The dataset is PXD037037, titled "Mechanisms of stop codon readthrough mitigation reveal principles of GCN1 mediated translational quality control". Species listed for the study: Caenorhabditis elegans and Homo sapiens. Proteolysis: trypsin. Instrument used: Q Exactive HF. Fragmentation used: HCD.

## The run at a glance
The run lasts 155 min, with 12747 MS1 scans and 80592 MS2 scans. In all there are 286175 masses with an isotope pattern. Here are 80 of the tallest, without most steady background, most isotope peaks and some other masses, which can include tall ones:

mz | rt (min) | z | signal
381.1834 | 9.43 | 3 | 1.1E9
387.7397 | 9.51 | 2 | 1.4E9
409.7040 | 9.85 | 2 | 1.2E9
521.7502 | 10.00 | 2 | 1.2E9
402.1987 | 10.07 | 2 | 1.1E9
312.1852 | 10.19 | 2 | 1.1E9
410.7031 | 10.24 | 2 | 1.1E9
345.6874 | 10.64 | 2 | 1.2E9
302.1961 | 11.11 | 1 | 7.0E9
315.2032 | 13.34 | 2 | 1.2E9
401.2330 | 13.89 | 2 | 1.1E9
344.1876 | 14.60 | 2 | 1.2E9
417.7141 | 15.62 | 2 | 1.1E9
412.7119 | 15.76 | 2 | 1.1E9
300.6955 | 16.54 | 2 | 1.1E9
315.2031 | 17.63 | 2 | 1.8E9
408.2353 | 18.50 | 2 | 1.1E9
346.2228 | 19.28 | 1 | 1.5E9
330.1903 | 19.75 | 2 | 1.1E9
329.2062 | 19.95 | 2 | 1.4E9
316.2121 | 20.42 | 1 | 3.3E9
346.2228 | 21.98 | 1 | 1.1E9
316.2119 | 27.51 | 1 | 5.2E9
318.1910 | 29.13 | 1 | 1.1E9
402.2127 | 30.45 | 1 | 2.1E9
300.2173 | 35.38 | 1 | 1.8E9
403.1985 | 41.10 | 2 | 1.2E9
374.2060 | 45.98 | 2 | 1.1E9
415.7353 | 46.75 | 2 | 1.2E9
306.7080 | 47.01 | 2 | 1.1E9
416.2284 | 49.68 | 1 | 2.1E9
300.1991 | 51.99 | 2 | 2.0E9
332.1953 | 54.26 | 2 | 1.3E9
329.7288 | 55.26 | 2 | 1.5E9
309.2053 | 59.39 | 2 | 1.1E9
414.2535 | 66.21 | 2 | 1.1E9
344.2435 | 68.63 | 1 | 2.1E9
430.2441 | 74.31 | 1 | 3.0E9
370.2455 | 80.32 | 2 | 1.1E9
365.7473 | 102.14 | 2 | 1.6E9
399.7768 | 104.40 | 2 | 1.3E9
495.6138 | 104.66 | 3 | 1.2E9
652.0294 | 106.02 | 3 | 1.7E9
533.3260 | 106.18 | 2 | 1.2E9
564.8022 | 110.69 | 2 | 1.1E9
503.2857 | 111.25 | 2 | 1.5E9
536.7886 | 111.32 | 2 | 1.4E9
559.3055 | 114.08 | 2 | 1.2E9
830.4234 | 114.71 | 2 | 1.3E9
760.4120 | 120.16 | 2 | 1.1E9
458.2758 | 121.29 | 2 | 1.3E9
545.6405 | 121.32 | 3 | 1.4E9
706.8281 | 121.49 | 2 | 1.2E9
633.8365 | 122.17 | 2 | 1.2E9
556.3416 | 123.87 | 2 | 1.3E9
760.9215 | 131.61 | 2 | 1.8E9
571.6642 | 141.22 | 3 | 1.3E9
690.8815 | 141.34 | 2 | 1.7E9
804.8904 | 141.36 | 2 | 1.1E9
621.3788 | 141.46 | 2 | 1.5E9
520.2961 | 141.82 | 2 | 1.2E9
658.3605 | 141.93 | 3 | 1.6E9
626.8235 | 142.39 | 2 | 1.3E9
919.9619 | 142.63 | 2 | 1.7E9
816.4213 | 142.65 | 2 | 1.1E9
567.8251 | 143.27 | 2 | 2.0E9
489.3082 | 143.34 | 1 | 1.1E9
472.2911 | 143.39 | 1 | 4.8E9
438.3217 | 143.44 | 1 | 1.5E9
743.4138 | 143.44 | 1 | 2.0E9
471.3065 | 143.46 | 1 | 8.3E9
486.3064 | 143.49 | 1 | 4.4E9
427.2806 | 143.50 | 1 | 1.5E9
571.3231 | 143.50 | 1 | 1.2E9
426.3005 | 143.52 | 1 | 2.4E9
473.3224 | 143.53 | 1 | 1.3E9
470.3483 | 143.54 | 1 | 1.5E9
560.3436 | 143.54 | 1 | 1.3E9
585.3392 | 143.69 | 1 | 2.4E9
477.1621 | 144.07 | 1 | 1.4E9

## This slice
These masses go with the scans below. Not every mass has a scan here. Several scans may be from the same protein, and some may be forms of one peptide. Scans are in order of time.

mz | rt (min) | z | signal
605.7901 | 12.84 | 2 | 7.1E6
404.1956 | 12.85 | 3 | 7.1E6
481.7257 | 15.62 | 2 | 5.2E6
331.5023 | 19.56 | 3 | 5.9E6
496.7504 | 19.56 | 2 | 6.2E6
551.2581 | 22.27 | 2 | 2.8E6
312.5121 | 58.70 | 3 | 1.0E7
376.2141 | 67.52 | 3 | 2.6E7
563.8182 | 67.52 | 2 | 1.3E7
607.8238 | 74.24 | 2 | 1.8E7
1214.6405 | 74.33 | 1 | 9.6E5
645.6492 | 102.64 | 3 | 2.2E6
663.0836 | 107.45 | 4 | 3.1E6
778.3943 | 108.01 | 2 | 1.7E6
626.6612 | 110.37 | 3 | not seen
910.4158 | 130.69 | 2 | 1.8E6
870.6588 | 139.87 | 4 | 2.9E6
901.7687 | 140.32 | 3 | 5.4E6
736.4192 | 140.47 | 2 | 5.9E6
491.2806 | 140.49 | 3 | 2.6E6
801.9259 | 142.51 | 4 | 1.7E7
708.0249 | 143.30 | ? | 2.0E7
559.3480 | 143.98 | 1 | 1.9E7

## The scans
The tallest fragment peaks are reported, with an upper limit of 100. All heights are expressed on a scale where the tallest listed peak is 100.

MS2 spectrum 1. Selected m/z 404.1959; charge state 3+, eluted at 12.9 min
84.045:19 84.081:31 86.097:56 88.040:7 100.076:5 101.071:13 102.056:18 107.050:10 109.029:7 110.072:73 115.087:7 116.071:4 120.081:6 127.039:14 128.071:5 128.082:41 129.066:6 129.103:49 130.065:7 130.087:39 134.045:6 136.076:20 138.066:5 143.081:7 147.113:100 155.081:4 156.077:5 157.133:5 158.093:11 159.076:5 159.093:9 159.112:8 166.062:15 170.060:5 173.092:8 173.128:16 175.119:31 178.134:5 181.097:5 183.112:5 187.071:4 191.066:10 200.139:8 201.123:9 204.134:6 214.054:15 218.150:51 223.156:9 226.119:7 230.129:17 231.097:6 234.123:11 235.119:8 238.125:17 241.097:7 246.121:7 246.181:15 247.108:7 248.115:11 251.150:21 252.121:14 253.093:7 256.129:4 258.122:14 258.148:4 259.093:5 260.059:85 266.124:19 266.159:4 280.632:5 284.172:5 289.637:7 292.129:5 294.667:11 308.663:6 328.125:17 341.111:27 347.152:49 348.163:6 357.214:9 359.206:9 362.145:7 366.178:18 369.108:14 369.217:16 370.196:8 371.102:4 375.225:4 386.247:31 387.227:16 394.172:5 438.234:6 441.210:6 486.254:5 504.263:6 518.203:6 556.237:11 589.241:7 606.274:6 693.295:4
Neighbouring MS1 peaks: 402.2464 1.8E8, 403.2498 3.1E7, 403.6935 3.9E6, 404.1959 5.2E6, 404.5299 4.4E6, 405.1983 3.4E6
Ions assigned: 147.113 [y1 +K]; 246.181 [y2 +V]; 375.225 [y3 +E]; 504.263 [y4 +E]; 129.066 [b2 +GA]; 266.124 [b3 +H]; 246.121 [b5^2 +PQ]; 129.103 [y1-H2O]; 130.087 [y1-NH3]; 357.214 [y3-H2O]; 486.254 [y4-H2O]; 248.115 [b3-H2O]; 589.241 [b6-NH3]; 101.071 [a2]; 84.045 [imm(E-H2O)]; 84.081 [imm(K-NH3)]; 88.040 [imm(D)]; 102.056 [imm(E)]; 110.072 [imm(H)]
Best candidate: GAHPQDTEEVK
Conf.: 0.99
Could also be: n/a

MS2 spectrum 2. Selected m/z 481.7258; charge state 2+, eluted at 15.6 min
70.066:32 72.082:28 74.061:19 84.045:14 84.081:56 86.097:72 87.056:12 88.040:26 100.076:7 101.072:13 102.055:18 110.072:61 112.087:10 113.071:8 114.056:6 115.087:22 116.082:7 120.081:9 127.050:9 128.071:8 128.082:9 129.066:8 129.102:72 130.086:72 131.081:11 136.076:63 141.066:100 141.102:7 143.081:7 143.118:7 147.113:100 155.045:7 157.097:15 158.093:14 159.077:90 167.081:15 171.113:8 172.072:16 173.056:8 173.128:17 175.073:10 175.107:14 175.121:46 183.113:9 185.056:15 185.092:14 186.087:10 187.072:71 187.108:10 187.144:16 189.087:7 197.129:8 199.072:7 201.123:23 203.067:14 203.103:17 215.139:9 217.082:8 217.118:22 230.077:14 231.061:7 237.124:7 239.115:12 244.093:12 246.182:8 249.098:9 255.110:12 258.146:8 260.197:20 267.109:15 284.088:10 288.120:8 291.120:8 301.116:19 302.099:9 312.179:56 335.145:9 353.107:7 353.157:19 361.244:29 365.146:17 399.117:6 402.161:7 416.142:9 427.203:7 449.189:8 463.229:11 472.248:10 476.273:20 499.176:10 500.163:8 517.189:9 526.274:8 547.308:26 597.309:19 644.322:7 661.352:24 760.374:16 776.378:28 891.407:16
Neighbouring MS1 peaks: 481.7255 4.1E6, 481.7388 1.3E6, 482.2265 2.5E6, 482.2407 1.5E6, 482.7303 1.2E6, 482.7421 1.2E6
Ions assigned: 147.113 [y1 +K]; 260.197 [y2 +I]; 361.244 [y3 +T]; 476.273 [y4 +D]; 547.308 [y5 +A]; 661.352 [y6 +N]; 776.378 [y7 +D]; 891.407 [y8 +D]; 187.072 [b2 +AD]; 302.099 [b3 +D]; 416.142 [b4 +N]; 129.102 [y1-H2O]; 130.086 [y1-NH3]; 644.322 [y6-NH3]; 284.088 [b3-H2O]; 399.117 [b4-NH3]; 159.077 [a2]; 288.120 [int ADT]; 301.116 [int DNA]; 402.161 [int NADT]; 74.061 [imm(T)]; 84.081 [imm(K-NH3)]; 86.097 [imm(L/I)]; 87.056 [imm(N)]; 88.040 [imm(D)]
Best candidate: ADDNADTIK
Conf.: 0.99
Could also be: n/a

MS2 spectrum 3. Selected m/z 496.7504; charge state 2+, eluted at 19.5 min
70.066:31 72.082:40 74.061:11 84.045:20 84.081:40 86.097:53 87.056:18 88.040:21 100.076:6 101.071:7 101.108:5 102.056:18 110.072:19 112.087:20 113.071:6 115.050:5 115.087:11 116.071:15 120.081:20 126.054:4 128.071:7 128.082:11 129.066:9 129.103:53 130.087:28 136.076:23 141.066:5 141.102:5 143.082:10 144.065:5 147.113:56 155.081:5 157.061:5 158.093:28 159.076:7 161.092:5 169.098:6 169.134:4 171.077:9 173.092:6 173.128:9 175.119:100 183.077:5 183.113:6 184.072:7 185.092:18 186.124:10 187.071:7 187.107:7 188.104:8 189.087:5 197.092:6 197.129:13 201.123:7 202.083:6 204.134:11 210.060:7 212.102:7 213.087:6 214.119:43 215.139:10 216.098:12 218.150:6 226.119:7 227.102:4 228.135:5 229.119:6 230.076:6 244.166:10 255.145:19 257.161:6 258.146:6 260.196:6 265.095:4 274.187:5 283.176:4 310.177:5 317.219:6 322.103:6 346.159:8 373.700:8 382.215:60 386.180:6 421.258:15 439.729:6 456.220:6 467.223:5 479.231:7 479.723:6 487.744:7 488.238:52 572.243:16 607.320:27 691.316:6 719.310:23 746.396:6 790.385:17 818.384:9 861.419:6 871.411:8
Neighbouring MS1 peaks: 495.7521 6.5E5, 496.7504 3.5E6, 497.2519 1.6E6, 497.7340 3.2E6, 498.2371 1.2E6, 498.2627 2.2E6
Ions assigned: 175.119 [y1 +R]; 274.187 [y2 +V]; 421.258 [y3 +F]; 607.320 [y5 +GE]; 382.215 [y6^2 +R]; 439.729 [y7^2 +D]; 230.076 [b2 +ND]; 386.180 [b3 +R]; 572.243 [b5 +GE]; 719.310 [b6 +F]; 818.384 [b7 +V]; 158.093 [y1-NH3]; 257.161 [y2-NH3]; 746.396 [y6-NH3]; 373.700 [y6-NH3^2]; 861.419 [y7-NH3]; 87.056 [a1]; 202.083 [a2]; 691.316 [a6]; 790.385 [a7]; 487.744 [precursor-H2O^2]; 488.238 [precursor-NH3^2]; 72.082 [imm(V)]; 84.045 [imm(E-H2O)]; 88.040 [imm(D)]; 102.056 [imm(E)]; 112.087 [imm(R-NH3)]; 120.081 [imm(F)]
Best candidate: NDRGEFVR
Conf.: 0.99
Could also be: n/a

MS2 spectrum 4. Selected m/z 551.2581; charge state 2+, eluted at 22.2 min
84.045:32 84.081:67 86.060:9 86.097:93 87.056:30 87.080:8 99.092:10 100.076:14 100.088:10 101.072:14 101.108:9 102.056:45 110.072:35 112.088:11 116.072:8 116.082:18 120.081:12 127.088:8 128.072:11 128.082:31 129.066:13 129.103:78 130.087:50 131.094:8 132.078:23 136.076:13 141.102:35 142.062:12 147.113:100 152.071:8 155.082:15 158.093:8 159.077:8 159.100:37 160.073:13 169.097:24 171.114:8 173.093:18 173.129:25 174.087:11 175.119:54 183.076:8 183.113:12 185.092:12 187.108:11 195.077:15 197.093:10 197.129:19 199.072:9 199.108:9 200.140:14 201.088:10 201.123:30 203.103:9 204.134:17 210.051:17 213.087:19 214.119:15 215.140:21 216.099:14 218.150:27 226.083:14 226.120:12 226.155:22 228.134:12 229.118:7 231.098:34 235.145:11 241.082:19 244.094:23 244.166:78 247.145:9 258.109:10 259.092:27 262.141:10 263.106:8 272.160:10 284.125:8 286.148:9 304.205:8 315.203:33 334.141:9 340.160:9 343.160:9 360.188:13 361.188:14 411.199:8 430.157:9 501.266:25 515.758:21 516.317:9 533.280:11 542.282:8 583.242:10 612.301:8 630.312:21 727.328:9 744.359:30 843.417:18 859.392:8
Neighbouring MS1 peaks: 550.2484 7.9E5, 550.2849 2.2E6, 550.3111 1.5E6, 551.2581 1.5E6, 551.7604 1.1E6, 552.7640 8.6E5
Ions assigned: 147.113 [y1 +K]; 244.166 [y2 +P]; 315.203 [y3 +A]; 501.266 [y5 +GE]; 630.312 [y6 +E]; 744.359 [y7 +N]; 843.417 [y8 +V]; 259.092 [b2 +EE]; 129.103 [y1-H2O]; 130.087 [y1-NH3]; 226.155 [y2-H2O]; 612.301 [y6-H2O]; 727.328 [y7-NH3]; 241.082 [b2-H2O]; 583.242 [b5-H2O]; 102.056 [a1]; 231.098 [a2]; 258.109 [int GEA]; 343.160 [int EVN]; 430.157 [int NEGE]; 84.045 [imm(E-H2O)]; 84.081 [imm(K-NH3)]; 87.056 [imm(N)]; 101.108 [imm(K)]
Best candidate: EEVNEGEAPK
Conf.: 0.99
Could also be: n/a

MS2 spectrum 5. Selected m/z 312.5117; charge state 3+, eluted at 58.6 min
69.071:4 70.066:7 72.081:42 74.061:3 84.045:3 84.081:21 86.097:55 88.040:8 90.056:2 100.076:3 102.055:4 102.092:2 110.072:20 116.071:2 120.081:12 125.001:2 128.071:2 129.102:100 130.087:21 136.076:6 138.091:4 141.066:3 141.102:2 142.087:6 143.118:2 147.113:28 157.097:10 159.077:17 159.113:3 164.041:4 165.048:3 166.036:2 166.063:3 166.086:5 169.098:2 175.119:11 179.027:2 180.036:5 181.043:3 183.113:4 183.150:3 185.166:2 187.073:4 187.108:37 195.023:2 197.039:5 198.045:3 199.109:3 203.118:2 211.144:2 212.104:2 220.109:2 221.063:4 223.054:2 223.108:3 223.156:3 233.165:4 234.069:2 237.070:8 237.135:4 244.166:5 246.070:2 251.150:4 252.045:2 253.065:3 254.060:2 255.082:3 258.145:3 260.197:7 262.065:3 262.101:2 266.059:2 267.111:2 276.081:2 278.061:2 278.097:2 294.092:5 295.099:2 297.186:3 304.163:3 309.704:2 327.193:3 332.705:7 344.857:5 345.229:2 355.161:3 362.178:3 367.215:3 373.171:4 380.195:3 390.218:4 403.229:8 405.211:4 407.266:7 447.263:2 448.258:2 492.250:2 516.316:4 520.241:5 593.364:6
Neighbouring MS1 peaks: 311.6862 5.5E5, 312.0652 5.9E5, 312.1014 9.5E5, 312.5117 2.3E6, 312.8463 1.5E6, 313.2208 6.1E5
Ions assigned: 147.113 [y1 +K]; 74.061 [y1^2]; 260.197 [y2 +I]; 407.266 [y3 +F]; 593.364 [y4 +K(cm)]; 297.186 [y4^2]; 332.705 [y5^2 +A]; 390.218 [y6^2 +D]; 157.097 [b2 +GV]; 130.087 [y1-NH3]; 129.102 [a2]; 159.077 [int DA-CO]; 187.073 [int DA]; 258.145 [int AK(cm)]; 373.171 [int DAK(cm)]; 405.211 [int AK(cm)F]; 447.263 [int K(cm)FI]; 520.241 [int DAK(cm)F]; 72.081 [imm(V)]; 84.081 [imm(K-NH3)]; 86.097 [imm(L/I)]; 88.040 [imm(D)]; 120.081 [imm(F)]
Best candidate: GVDAK(cm)FIK
Conf.: 0.75
Could also be: n/a

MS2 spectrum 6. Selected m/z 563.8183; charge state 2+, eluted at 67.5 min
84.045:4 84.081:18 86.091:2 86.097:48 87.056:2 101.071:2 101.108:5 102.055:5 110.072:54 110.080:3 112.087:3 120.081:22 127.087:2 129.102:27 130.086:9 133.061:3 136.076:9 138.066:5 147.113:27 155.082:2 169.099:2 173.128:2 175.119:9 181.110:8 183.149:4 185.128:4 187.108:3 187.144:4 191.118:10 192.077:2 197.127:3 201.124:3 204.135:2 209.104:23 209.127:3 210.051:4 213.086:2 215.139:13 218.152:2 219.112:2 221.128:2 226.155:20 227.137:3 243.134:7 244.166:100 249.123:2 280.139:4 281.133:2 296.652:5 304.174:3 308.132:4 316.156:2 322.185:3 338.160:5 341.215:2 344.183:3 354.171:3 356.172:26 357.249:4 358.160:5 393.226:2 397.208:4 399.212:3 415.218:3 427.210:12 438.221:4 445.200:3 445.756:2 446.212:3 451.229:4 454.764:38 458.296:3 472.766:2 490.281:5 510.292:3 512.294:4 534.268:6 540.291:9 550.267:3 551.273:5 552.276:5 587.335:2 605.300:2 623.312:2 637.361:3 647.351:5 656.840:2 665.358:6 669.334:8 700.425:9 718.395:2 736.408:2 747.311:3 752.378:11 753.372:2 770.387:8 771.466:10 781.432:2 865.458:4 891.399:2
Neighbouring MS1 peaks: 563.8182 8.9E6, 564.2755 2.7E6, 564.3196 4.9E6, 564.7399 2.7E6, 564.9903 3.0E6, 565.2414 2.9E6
Ions assigned: 147.113 [y1 +K]; 244.166 [y2 +P]; 357.249 [y3 +L]; 458.296 [y4 +T]; 587.335 [y5 +E]; 700.425 [y6 +L]; 771.466 [y7 +A]; 454.764 [y8^2 +H]; 490.281 [y9^2 +A]; 219.112 [b2 +FA]; 356.172 [b3 +H]; 427.210 [b4 +A]; 540.291 [b5 +L]; 669.334 [b6 +E]; 770.387 [b7 +T]; 129.102 [y1-H2O]; 130.086 [y1-NH3]; 226.155 [y2-H2O]; 227.137 [y2-NH3]; 445.756 [y8-H2O^2]; 338.160 [b3-H2O]; 752.378 [b7-H2O]; 865.458 [b8-H2O]; 191.118 [a2]; 399.212 [a4]; 181.110 [int AH-CO]; 185.128 [int AL]; 187.144 [int TL-CO]; 197.127 [int TL-H2O]; 209.104 [int AH]; 215.139 [int TL]; 243.134 [int LE]; 280.139 [int AHA]; 322.185 [int HAL]; 344.183 [int LET]; 393.226 [int AHAL]; 415.218 [int ALET]; 451.229 [int HALE]; 84.045 [imm(E-H2O)]; 84.081 [imm(K-NH3)]; 86.097 [imm(L/I)]; 101.108 [imm(K)]; 102.055 [imm(E)]; 110.072 [imm(H)]; 120.081 [imm(F)]
Best candidate: FAHALETLPK
Conf.: 0.99
Could also be: n/a

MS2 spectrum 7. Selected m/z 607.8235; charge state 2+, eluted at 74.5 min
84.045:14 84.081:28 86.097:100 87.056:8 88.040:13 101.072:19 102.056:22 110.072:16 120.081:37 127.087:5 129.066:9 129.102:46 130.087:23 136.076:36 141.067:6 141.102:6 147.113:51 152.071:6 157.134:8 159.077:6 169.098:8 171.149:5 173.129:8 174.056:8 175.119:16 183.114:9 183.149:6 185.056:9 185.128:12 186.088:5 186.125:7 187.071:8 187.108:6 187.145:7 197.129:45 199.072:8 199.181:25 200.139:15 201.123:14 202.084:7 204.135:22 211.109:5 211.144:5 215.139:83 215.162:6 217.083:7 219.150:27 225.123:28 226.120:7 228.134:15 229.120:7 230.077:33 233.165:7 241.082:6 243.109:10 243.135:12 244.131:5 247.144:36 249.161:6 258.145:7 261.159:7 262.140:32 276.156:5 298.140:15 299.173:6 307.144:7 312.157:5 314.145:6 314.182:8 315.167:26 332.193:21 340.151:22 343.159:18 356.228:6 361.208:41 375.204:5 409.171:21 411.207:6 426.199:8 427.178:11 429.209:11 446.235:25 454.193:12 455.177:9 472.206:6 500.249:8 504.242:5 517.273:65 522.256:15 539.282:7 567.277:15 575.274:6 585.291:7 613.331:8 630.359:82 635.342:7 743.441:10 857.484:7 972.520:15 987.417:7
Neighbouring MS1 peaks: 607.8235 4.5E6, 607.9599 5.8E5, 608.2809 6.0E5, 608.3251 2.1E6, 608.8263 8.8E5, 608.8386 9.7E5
Ions assigned: 147.113 [y1 +K]; 204.135 [y2 +G]; 332.193 [y3 +Q]; 446.235 [y4 +N]; 517.273 [y5 +A]; 630.359 [y6 +I]; 743.441 [y7 +I]; 857.484 [y8 +N]; 972.520 [y9 +D]; 243.135 [b2 +EL]; 472.206 [b4 +DN]; 585.291 [b5 +I]; 129.102 [y1-H2O]; 130.087 [y1-NH3]; 186.125 [y2-H2O]; 187.108 [y2-NH3]; 314.182 [y3-H2O]; 315.167 [y3-NH3]; 429.209 [y4-NH3]; 500.249 [y5-NH3]; 613.331 [y6-NH3]; 225.123 [b2-H2O]; 340.151 [b3-H2O]; 454.193 [b4-H2O]; 455.177 [b4-NH3]; 567.277 [b5-H2O]; 102.056 [a1]; 215.139 [a2]; 157.134 [int IA-CO]; 185.128 [int IA]; 186.088 [int AN]; 200.139 [int NI-CO]; 201.123 [int LD-CO]; 202.084 [int DN-CO]; 228.134 [int NI]; 229.120 [int LD]; 230.077 [int DN]; 243.109 [int NQ]; 299.173 [int IAN]; 314.145 [int ANQ]; 343.159 [int LDN]; 84.045 [imm(E-H2O)]; 84.081 [imm(K-NH3)]; 86.097 [imm(L/I)]; 87.056 [imm(N)]; 88.040 [imm(D)]; 101.072 [imm(Q)]
Best candidate: ELDNIIANQGK
Conf.: 0.99
Could also be: n/a

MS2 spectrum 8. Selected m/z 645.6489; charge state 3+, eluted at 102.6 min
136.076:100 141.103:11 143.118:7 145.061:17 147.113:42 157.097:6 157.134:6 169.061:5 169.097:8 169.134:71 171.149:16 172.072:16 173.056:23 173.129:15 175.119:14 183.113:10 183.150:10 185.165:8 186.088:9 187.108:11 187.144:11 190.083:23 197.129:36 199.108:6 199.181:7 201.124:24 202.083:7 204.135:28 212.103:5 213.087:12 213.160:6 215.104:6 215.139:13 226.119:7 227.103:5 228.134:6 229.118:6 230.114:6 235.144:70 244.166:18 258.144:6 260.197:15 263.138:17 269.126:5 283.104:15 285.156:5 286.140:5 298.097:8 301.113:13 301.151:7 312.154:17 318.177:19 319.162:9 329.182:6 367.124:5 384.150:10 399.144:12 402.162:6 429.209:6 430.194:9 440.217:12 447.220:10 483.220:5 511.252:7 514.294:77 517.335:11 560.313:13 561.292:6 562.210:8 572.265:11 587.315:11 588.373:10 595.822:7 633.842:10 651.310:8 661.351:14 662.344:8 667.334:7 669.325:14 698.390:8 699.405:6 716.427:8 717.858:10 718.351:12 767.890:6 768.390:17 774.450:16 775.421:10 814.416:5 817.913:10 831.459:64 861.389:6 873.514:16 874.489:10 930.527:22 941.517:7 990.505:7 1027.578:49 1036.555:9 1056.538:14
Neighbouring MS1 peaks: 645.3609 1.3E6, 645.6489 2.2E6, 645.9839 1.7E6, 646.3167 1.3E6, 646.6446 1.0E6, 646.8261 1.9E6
Ions assigned: 147.113 [y1 +K]; 204.135 [y2 +G]; 318.177 [y3 +N]; 447.220 [y4 +E]; 661.351 [y6 +TL]; 873.514 [y8 +VL]; 587.315 [y10^2 +HY]; 667.334 [y11^2 +C(cam)]; 717.858 [y12^2 +T]; 817.913 [y14^2 +TV]; 173.056 [b2 +N(deam)G]; 301.113 [b3 +Q]; 402.162 [b4 +T]; 187.108 [y2-NH3]; 301.151 [y3-NH3]; 429.209 [y4-H2O]; 430.194 [y4-NH3]; 283.104 [b3-H2O]; 384.150 [b4-H2O]; 483.220 [b5-H2O]; 145.061 [a2]; 329.182 [int QTV]; 399.144 [int TC(cam)H]; 562.210 [int TC(cam)HY]; 136.076 [imm(Y)]
Best candidate: N(deam)GQTVTC(cam)HYVLTLENGK
Conf.: 0.95
Could also be: n/a

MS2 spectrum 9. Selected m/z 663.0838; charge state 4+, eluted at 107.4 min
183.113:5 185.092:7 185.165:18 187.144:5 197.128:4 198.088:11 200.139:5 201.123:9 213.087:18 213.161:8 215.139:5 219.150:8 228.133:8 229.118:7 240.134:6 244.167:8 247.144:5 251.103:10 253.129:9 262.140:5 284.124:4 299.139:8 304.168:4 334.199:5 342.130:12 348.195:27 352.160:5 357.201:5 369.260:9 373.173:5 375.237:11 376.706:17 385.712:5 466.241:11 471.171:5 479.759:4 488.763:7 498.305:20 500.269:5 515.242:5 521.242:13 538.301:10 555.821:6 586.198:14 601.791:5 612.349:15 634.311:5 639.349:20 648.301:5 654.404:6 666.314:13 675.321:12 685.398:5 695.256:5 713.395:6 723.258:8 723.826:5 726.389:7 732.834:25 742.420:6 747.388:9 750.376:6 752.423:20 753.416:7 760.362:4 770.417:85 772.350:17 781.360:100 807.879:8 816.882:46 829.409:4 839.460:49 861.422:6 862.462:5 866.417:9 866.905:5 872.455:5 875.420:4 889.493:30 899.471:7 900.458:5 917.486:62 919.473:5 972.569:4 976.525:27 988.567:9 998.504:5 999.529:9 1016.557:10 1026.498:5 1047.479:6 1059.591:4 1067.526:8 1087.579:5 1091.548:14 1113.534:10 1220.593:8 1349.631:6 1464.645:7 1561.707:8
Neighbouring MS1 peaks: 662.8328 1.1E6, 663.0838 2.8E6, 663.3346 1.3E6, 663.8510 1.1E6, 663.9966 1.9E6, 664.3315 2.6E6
Ions assigned: 375.237 [y3 +SIR]; 538.301 [y4 +Y]; 639.349 [y5 +T]; 752.423 [y6 +L]; 839.460 [y7 +S]; 976.525 [y8 +H]; 488.763 [y8^2]; 1091.548 [y9 +D]; 1220.593 [y10 +E]; 1349.631 [y11 +E]; 675.321 [y11^2]; 1464.645 [y12 +D]; 732.834 [y12^2]; 1561.707 [y13 +P]; 781.360 [y13^2]; 521.242 [y13^3]; 816.882 [y14^2 +A]; 866.417 [y15^2 +V]; 369.260 [b3 +RLV]; 498.305 [b4 +E]; 612.349 [b5 +N]; 713.395 [b6 +T]; 357.201 [b6^2]; 770.417 [b7 +G]; 385.712 [b7^2]; 917.486 [b8 +F]; 1016.557 [b9 +V]; 1087.579 [b10 +A]; 479.759 [y8-H2O^2]; 601.791 [y10-H2O^2]; 666.314 [y11-H2O^2]; 723.826 [y12-H2O^2]; 772.350 [y13-H2O^2]; 807.879 [y14-H2O^2]; 348.195 [b6-H2O^2]; 376.706 [b7-H2O^2]; 899.471 [b8-H2O]; 900.458 [b8-NH3]; 999.529 [b9-NH3]; 500.269 [b9-NH3^2]; 1047.479 [b19-NH3^2]; 685.398 [a6]; 742.420 [a7]; 889.493 [a8]; 1059.591 [a10]; 183.113 [int SL-H2O]; 185.092 [int PD-CO]; 185.165 [int LV-CO]; 187.144 [int LT-CO]; 197.128 [int LT-H2O]; 201.123 [int SL]; 213.087 [int PD]; 213.161 [int LV]; 215.139 [int LT]; 219.150 [int FV-CO]; 229.118 [int VE]; 247.144 [int FV]; 251.103 [int YS]; 284.124 [int APD]; 304.168 [int GFV]; 342.130 [int PDE]; 471.171 [int PDEE]; 586.198 [int PDEED]; 723.258 [int PDEEDH]
Best candidate: RLVENTGFVAPDEEDHSLTYSIR picked at isotope +1
Conf.: 0.99
Could also be: n/a

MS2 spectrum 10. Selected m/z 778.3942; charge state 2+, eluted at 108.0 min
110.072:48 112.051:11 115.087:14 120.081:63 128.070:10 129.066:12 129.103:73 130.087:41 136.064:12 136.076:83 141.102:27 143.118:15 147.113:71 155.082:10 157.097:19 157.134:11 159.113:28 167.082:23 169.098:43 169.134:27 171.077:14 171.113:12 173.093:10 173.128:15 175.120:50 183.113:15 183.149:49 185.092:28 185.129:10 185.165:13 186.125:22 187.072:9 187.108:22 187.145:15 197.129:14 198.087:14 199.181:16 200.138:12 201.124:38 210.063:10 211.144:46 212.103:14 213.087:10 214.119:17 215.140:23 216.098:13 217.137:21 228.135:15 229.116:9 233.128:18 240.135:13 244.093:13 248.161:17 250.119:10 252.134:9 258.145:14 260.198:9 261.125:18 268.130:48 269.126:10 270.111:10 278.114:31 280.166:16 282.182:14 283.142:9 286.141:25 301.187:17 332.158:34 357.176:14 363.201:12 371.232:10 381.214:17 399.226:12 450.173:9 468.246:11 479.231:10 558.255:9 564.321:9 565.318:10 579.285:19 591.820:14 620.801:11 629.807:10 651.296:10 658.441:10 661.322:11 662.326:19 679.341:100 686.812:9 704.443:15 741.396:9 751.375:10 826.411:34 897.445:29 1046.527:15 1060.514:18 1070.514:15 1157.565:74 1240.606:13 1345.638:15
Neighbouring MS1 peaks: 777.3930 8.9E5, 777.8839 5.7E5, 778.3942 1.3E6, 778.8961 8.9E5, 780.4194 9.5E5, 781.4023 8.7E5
Ions assigned: 147.113 [y1 +K]; 248.161 [y2 +T]; 468.246 [y4 +GY]; 679.341 [y6 +PN]; 826.411 [y7 +F]; 897.445 [y8 +A]; 1060.514 [y9 +Y]; 1157.565 [y10 +P]; 579.285 [y10^2]; 629.807 [y11^2 +T]; 1345.638 [y12 +S]; 211.144 [b2 +LP]; 399.226 [b4 +ST]; 129.103 [y1-H2O]; 130.087 [y1-NH3]; 1240.606 [y11-H2O]; 620.801 [y11-H2O^2]; 280.166 [b3-H2O]; 381.214 [b4-H2O]; 183.149 [a2]; 371.232 [a4]; 268.130 [int PST-H2O]; 269.126 [int PNG]; 286.141 [int PST]; 332.158 [int PYA]; 479.231 [int PYAF]; 120.081 [imm(F)]; 136.076 [imm(Y)]
Best candidate: LPSTPYAFPNGYTK
Conf.: 0.99
Could also be: n/a

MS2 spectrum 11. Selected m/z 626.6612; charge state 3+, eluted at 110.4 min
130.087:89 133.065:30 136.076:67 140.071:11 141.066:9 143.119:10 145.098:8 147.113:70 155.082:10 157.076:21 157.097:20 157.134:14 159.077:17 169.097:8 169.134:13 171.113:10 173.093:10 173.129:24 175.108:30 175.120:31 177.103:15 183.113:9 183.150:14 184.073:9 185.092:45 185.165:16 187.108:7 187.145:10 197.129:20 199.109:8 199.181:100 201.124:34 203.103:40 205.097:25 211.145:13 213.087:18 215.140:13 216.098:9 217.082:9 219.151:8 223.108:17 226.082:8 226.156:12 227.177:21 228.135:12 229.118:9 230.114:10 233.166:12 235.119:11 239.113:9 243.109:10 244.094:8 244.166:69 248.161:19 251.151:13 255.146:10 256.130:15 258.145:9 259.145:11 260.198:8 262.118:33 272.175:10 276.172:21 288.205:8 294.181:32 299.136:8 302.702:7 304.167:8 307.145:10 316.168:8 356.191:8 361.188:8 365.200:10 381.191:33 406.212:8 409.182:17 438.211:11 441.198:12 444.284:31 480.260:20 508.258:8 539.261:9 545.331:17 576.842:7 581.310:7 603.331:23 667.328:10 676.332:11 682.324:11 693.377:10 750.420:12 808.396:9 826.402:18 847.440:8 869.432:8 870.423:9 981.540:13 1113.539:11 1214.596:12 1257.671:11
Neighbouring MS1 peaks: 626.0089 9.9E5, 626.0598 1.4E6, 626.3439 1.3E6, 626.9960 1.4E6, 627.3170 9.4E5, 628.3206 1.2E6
Ions assigned: 147.113 [y1 +K]; 294.181 [y2 +F]; 197.129 [y3^2 +V]; 581.310 [y5 +GM]; 826.402 [y7 +MN]; 1113.539 [y10 +STV]; 1214.596 [y11 +T]; 676.332 [y12^2 +H]; 227.177 [b2 +II]; 130.087 [y1-NH3]; 276.172 [y2-H2O]; 667.328 [y12-H2O^2]; 199.181 [a2]; 258.145 [int IGS]; 381.191 [int SGVH]
Best candidate: IIGSGVHTSTVMNGMVFK
Conf.: 0.99
Could also be: n/a

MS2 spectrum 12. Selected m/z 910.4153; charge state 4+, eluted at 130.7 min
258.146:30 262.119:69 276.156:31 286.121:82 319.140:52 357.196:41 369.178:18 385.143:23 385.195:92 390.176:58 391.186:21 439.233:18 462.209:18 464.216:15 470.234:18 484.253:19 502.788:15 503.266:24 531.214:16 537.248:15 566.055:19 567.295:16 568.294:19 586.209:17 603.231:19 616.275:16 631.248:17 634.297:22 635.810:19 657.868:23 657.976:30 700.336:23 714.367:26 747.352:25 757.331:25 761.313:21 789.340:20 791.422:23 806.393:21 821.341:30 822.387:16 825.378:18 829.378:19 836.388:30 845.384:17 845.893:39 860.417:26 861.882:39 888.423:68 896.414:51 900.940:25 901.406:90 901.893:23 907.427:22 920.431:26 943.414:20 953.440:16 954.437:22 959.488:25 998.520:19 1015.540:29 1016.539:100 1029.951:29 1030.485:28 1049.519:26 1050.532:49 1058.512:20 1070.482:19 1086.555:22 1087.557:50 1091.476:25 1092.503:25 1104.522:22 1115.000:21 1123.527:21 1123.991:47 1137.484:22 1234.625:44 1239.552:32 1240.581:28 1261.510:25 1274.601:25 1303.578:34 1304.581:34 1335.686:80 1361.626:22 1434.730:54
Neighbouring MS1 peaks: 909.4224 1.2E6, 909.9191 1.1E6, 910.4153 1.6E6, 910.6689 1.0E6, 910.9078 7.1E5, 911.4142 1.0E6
Ions assigned: 276.156 [y2 +EK]; 391.186 [y3 +D]; 821.341 [y7]; 1303.578 [y11]; 1029.951 [y18^2]; 1123.991 [y20^2 +TS]; 262.119 [b2 +NF]; 319.140 [b3 +G]; 390.176 [b4 +A]; 503.266 [b5 +I]; 634.297 [b6 +M]; 258.146 [y2-H2O]; 1115.000 [y20-H2O^2]; 845.384 [b8-NH3]; 1304.581 [y11 13C]
Best candidate: NFGAIMNNNLSTITSSDN(deam)TSIHPHFTPM(ox)DADEK picked at isotope +2
Conf.: 0.85
Could also be: n/a

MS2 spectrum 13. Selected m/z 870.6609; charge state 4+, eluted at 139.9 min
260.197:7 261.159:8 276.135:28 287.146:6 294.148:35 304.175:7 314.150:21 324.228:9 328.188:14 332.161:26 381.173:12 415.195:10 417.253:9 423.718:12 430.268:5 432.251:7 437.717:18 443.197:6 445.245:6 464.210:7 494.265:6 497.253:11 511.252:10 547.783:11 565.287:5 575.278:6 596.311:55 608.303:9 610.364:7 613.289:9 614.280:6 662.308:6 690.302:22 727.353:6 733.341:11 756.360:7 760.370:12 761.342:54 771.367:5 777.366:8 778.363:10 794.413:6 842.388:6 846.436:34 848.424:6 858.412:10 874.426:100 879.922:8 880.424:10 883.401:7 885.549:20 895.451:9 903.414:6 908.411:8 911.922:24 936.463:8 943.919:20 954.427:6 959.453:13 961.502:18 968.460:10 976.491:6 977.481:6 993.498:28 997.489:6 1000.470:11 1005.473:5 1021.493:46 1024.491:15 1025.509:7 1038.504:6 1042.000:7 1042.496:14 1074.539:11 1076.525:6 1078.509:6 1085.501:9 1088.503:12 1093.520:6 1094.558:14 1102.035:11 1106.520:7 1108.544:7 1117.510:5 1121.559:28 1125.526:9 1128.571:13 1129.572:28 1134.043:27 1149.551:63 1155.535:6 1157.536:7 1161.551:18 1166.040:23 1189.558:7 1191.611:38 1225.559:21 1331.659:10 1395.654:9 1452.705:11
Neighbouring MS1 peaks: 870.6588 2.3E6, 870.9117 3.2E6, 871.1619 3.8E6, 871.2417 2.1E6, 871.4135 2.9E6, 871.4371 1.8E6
Ions assigned: 294.148 [y2 +M(ox)K]; 494.265 [y4 +SI]; 608.303 [y5 +N]; 771.367 [y6 +Y]; 858.412 [y7 +S]; 959.453 [y8 +T]; 1088.503 [y9 +E]; 1225.559 [y10 +H]; 613.289 [y10^2]; 1395.654 [y12 +GI]; 777.366 [y14^2 +SA]; 943.919 [y17^2 +GM(ox)E]; 1000.470 [y18^2 +L]; 1117.510 [y20^2 +SF]; 1166.040 [y21^2 +P]; 304.175 [b2 +FR]; 464.210 [b3 +C(cam)]; 690.302 [b5 +PE]; 761.342 [b6 +A]; 381.173 [b6^2]; 874.426 [b7 +L]; 437.717 [b7^2]; 1021.493 [b8 +F]; 511.252 [b8^2]; 1149.551 [b9 +Q]; 575.278 [b9^2]; 430.268 [y4-CH4SO]; 895.451 [y8-CH4SO]; 1024.491 [y9-CH4SO]; 1161.551 [y10-CH4SO]; 1331.659 [y12-CH4SO]; 911.922 [y17-CH4SO^2]; 968.460 [y18-CH4SO^2]; 1134.043 [y21-CH4SO^2]; 1157.536 [y21-NH3^2]; 287.146 [b2-NH3]; 662.308 [a5]; 846.436 [a7]; 993.498 [a8]; 1121.559 [a9]; 314.150 [int PSF-H2O]; 332.161 [int PSF]; 445.245 [int PSFL]
Best candidate: FRC(cam)PEALFQPSFLGM(ox)ESAGIHETSYNSIM(ox)K
Conf.: 0.99
Could also be: n/a

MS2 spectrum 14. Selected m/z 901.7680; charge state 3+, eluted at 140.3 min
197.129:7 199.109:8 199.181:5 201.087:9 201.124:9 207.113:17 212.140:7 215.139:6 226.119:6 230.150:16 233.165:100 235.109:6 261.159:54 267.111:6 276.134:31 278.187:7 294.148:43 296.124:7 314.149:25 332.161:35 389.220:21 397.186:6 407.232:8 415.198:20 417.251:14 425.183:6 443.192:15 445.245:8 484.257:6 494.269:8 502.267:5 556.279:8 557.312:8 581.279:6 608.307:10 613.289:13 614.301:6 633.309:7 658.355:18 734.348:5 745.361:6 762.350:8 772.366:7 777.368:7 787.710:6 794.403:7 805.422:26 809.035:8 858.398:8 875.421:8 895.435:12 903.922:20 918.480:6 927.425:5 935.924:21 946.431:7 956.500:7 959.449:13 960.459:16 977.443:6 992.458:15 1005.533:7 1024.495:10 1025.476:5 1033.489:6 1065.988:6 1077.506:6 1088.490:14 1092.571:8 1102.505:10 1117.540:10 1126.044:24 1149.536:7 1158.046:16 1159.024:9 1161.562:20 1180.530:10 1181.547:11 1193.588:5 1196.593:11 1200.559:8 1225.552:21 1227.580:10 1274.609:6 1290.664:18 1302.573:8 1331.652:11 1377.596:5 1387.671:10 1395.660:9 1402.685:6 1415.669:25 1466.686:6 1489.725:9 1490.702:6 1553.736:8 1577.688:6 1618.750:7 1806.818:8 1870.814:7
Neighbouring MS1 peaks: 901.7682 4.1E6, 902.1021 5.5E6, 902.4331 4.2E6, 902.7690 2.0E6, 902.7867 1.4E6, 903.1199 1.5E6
Relative to scan 13, this peptide measures about 776.33 Da lighter. The peaks in common include that scan's y5, y7, y8, y9, y10, y10^2, y12 and y14^2.
Ions assigned: 294.148 [y2 +M(ox)K]; 407.232 [y3 +I]; 494.269 [y4 +S]; 608.307 [y5 +N]; 858.398 [y7 +SY]; 959.449 [y8 +T]; 1088.490 [y9 +E]; 1225.552 [y10 +H]; 613.289 [y10^2]; 1395.660 [y12 +GI]; 1466.686 [y13 +A]; 1553.736 [y14 +S]; 777.368 [y14^2]; 1870.814 [y17 +GME]; 935.924 [y17^2]; 992.458 [y18^2 +L]; 1065.988 [y19^2 +F]; 1158.046 [y21^2 +PS]; 772.366 [y21^3]; 261.159 [b2 +LF]; 389.220 [b3 +Q]; 230.150 [y2-CH4SO]; 794.403 [y7-CH4SO]; 1024.495 [y9-CH4SO]; 581.279 [y10-CH4SO^2]; 1331.652 [y12-CH4SO]; 1489.725 [y14-CH4SO]; 903.922 [y17-CH4SO^2]; 960.459 [y18-CH4SO^2]; 1126.044 [y21-CH4SO^2]; 1149.536 [y21-NH3^2]; 556.279 [b5-NH3]; 233.165 [a2]; 314.149 [int PSF-H2O]; 332.161 [int PSF]; 445.245 [int PSFL]; 502.267 [int PSFLG]; 633.309 [int PSFLGM]
Best candidate: LFQPSFLGMESAGIHETSYNSIM(ox)K
Conf.: 0.99
Could also be: n/a

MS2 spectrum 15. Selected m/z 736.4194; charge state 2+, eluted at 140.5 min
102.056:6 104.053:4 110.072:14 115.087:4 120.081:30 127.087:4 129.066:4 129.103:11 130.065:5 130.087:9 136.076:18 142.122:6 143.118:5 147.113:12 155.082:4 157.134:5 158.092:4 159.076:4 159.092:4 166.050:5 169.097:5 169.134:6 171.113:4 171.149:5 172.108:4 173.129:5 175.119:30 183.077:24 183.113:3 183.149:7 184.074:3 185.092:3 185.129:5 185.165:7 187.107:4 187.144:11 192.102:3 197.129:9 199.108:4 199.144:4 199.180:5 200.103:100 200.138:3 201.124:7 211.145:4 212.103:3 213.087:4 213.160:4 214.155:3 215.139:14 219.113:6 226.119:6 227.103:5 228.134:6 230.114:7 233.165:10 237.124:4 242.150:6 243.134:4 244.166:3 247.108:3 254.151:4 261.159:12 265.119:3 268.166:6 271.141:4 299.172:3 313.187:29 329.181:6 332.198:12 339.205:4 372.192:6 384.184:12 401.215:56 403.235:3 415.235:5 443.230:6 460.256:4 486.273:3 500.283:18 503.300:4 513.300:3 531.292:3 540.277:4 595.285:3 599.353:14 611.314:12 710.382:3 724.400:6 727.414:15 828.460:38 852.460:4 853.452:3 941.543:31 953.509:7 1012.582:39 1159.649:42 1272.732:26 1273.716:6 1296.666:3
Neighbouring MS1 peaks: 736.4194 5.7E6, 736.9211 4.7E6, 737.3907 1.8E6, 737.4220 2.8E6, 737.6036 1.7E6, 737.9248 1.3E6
Ions assigned: 175.119 [y1 +R]; 401.215 [y3 +PE]; 500.283 [y4 +V]; 599.353 [y5 +V]; 727.414 [y6 +Q]; 828.460 [y7 +T]; 941.543 [y8 +L]; 1012.582 [y9 +A]; 1159.649 [y10 +F]; 1272.732 [y11 +L]; 200.103 [b2 +AQ]; 313.187 [b3 +L]; 460.256 [b4 +F]; 531.292 [b5 +A]; 158.092 [y1-NH3]; 384.184 [y3-NH3]; 710.382 [y6-NH3]; 183.077 [b2-NH3]; 443.230 [b4-NH3]; 172.108 [a2]; 503.300 [a5]; 157.134 [int AL-CO]; 169.134 [int VP-CO]; 171.149 [int VV-CO]; 185.129 [int AL]; 187.144 [int LT-CO]; 197.129 [int VP]; 199.108 [int PE-CO]; 199.144 [int VV]; 200.138 [int QV-CO]; 212.103 [int TQ-H2O]; 214.155 [int QL-CO]; 215.139 [int LT]; 219.113 [int FA]; 227.103 [int PE]; 228.134 [int QV]; 230.114 [int TQ]; 233.165 [int LF-CO]; 242.150 [int QL]; 261.159 [int LF]; 329.181 [int TQV]; 332.198 [int LFA]; 102.056 [imm(E)]; 120.081 [imm(F)]
Best candidate: AQLFALTQVVPER
Conf.: 0.99
Could also be: n/a

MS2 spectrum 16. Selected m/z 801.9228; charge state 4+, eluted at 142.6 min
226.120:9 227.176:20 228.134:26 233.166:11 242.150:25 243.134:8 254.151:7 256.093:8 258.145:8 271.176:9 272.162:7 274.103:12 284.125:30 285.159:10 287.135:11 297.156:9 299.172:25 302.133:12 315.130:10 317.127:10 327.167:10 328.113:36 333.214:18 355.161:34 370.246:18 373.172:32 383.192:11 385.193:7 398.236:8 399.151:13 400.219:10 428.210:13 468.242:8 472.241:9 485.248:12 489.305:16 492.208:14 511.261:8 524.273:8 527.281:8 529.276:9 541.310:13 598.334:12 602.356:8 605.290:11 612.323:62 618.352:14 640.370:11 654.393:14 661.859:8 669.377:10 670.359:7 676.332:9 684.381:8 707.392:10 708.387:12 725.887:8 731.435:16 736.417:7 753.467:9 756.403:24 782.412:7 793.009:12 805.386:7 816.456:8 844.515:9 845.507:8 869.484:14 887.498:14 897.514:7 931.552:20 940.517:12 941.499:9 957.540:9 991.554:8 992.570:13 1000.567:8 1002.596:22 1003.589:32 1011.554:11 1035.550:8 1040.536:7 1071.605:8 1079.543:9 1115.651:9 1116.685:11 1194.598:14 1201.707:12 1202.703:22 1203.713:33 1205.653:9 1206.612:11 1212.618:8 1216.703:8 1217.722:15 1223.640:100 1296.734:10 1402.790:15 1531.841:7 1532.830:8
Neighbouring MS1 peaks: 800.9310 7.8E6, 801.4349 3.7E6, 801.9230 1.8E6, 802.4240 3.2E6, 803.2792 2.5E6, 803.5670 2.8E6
Ions assigned: 485.248 [y4]; 598.334 [y5 +L]; 669.377 [y6 +A]; 756.403 [y7 +S]; 869.484 [y8 +L]; 940.517 [y9 +A]; 1011.554 [y10 +A]; 1223.640 [y12 +PD]; 612.323 [y12^2]; 661.859 [y13^2 +V]; 725.887 [y15^2 +GA]; 227.176 [b2 +II]; 654.393 [b6]; 1040.536 [b10]; 1212.618 [b12 +AT]; 1206.612 [y12-NH3]; 524.273 [b5-NH3]; 736.417 [b7-NH3]; 1194.598 [b12-H2O]; 228.134 [int GIG]; 242.150 [int IGA]; 254.151 [int ALS-H2O]; 272.162 [int ALS]; 284.125 [int PDA]; 299.172 [int GIGA]; 315.130 [int AEN]; 317.127 [int QMG]; 355.161 [int PDAA]; 383.192 [int AVPD]
Best candidate: IIAENLVDN(deam)GATLQMGIGAVPDAALSALSNHK
Conf.: 0.80
Could also be: n/a

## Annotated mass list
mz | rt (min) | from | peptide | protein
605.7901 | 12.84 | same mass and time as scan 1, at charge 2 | GAHPQDTEEVK | pcp-5
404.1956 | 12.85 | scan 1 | GAHPQDTEEVK | pcp-5
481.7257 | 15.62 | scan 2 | ADDNADTIK | F38B2.4
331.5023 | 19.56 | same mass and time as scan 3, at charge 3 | NDRGEFVR | plp-1
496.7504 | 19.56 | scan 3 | NDRGEFVR | plp-1
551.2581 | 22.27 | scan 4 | EEVNEGEAPK | swsn-6
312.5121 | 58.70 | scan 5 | GVDAK(cm)FIK (uncertain) | rpl-29, if the peptide is right
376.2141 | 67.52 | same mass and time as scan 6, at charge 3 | FAHALETLPK | cct-8
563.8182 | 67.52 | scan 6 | FAHALETLPK | cct-8
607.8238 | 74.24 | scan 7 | ELDNIIANQGK | plp-1
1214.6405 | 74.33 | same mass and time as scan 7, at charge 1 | ELDNIIANQGK | plp-1
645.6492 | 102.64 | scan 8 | N(deam)GQTVTC(cam)HYVLTLENGK | FKBP-2
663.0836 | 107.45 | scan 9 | RLVENTGFVAPDEEDHSLTYSIR picked at isotope +1 | wdr-46
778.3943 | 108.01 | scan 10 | LPSTPYAFPNGYTK | swsn-6
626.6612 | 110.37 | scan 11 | IIGSGVHTSTVMNGMVFK | cct-8
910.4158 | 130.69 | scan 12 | NFGAIMNNNLSTITSSDN(deam)TSIHPHFTPM(ox)DADEK picked at isotope +2 | Sas10 C-terminal domain-containing protein (Q22046)
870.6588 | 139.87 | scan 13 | FRC(cam)PEALFQPSFLGM(ox)ESAGIHETSYNSIM(ox)K | act-4 (or a close relative)
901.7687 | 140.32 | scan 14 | LFQPSFLGMESAGIHETSYNSIM(ox)K | act-4 (or a close relative)
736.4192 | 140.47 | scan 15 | AQLFALTQVVPER | usp-14
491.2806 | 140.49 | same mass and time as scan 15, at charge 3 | AQLFALTQVVPER | usp-14
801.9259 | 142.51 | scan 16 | IIAENLVDN(deam)GATLQMGIGAVPDAALSALSNHK (uncertain) | acer-1, if the peptide is right
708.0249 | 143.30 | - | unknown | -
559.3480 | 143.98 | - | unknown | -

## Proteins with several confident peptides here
- Scans 3 and 7: 2 peptides of Transcriptional activator plp-1 (plp-1, Q94230). These scans cover residues 182-189 and 216-226 of its 226 residues.
- Scans 4 and 10: 2 peptides of Actin-related protein 4 (swsn-6, Q9N4N4). These scans cover residues 233-242 and 288-301 of its 436 residues.
- Scans 6 and 11: 2 peptides of T-complex protein 1 subunit theta (cct-8, Q9N358). These scans cover residues 207-224 and 441-450 of its 548 residues.
- Scans 13 and 14: 2 peptides of Actin-4 (act-4, P10986). These scans cover residues 256-285 of its 376 residues. Each could also come from a close relative.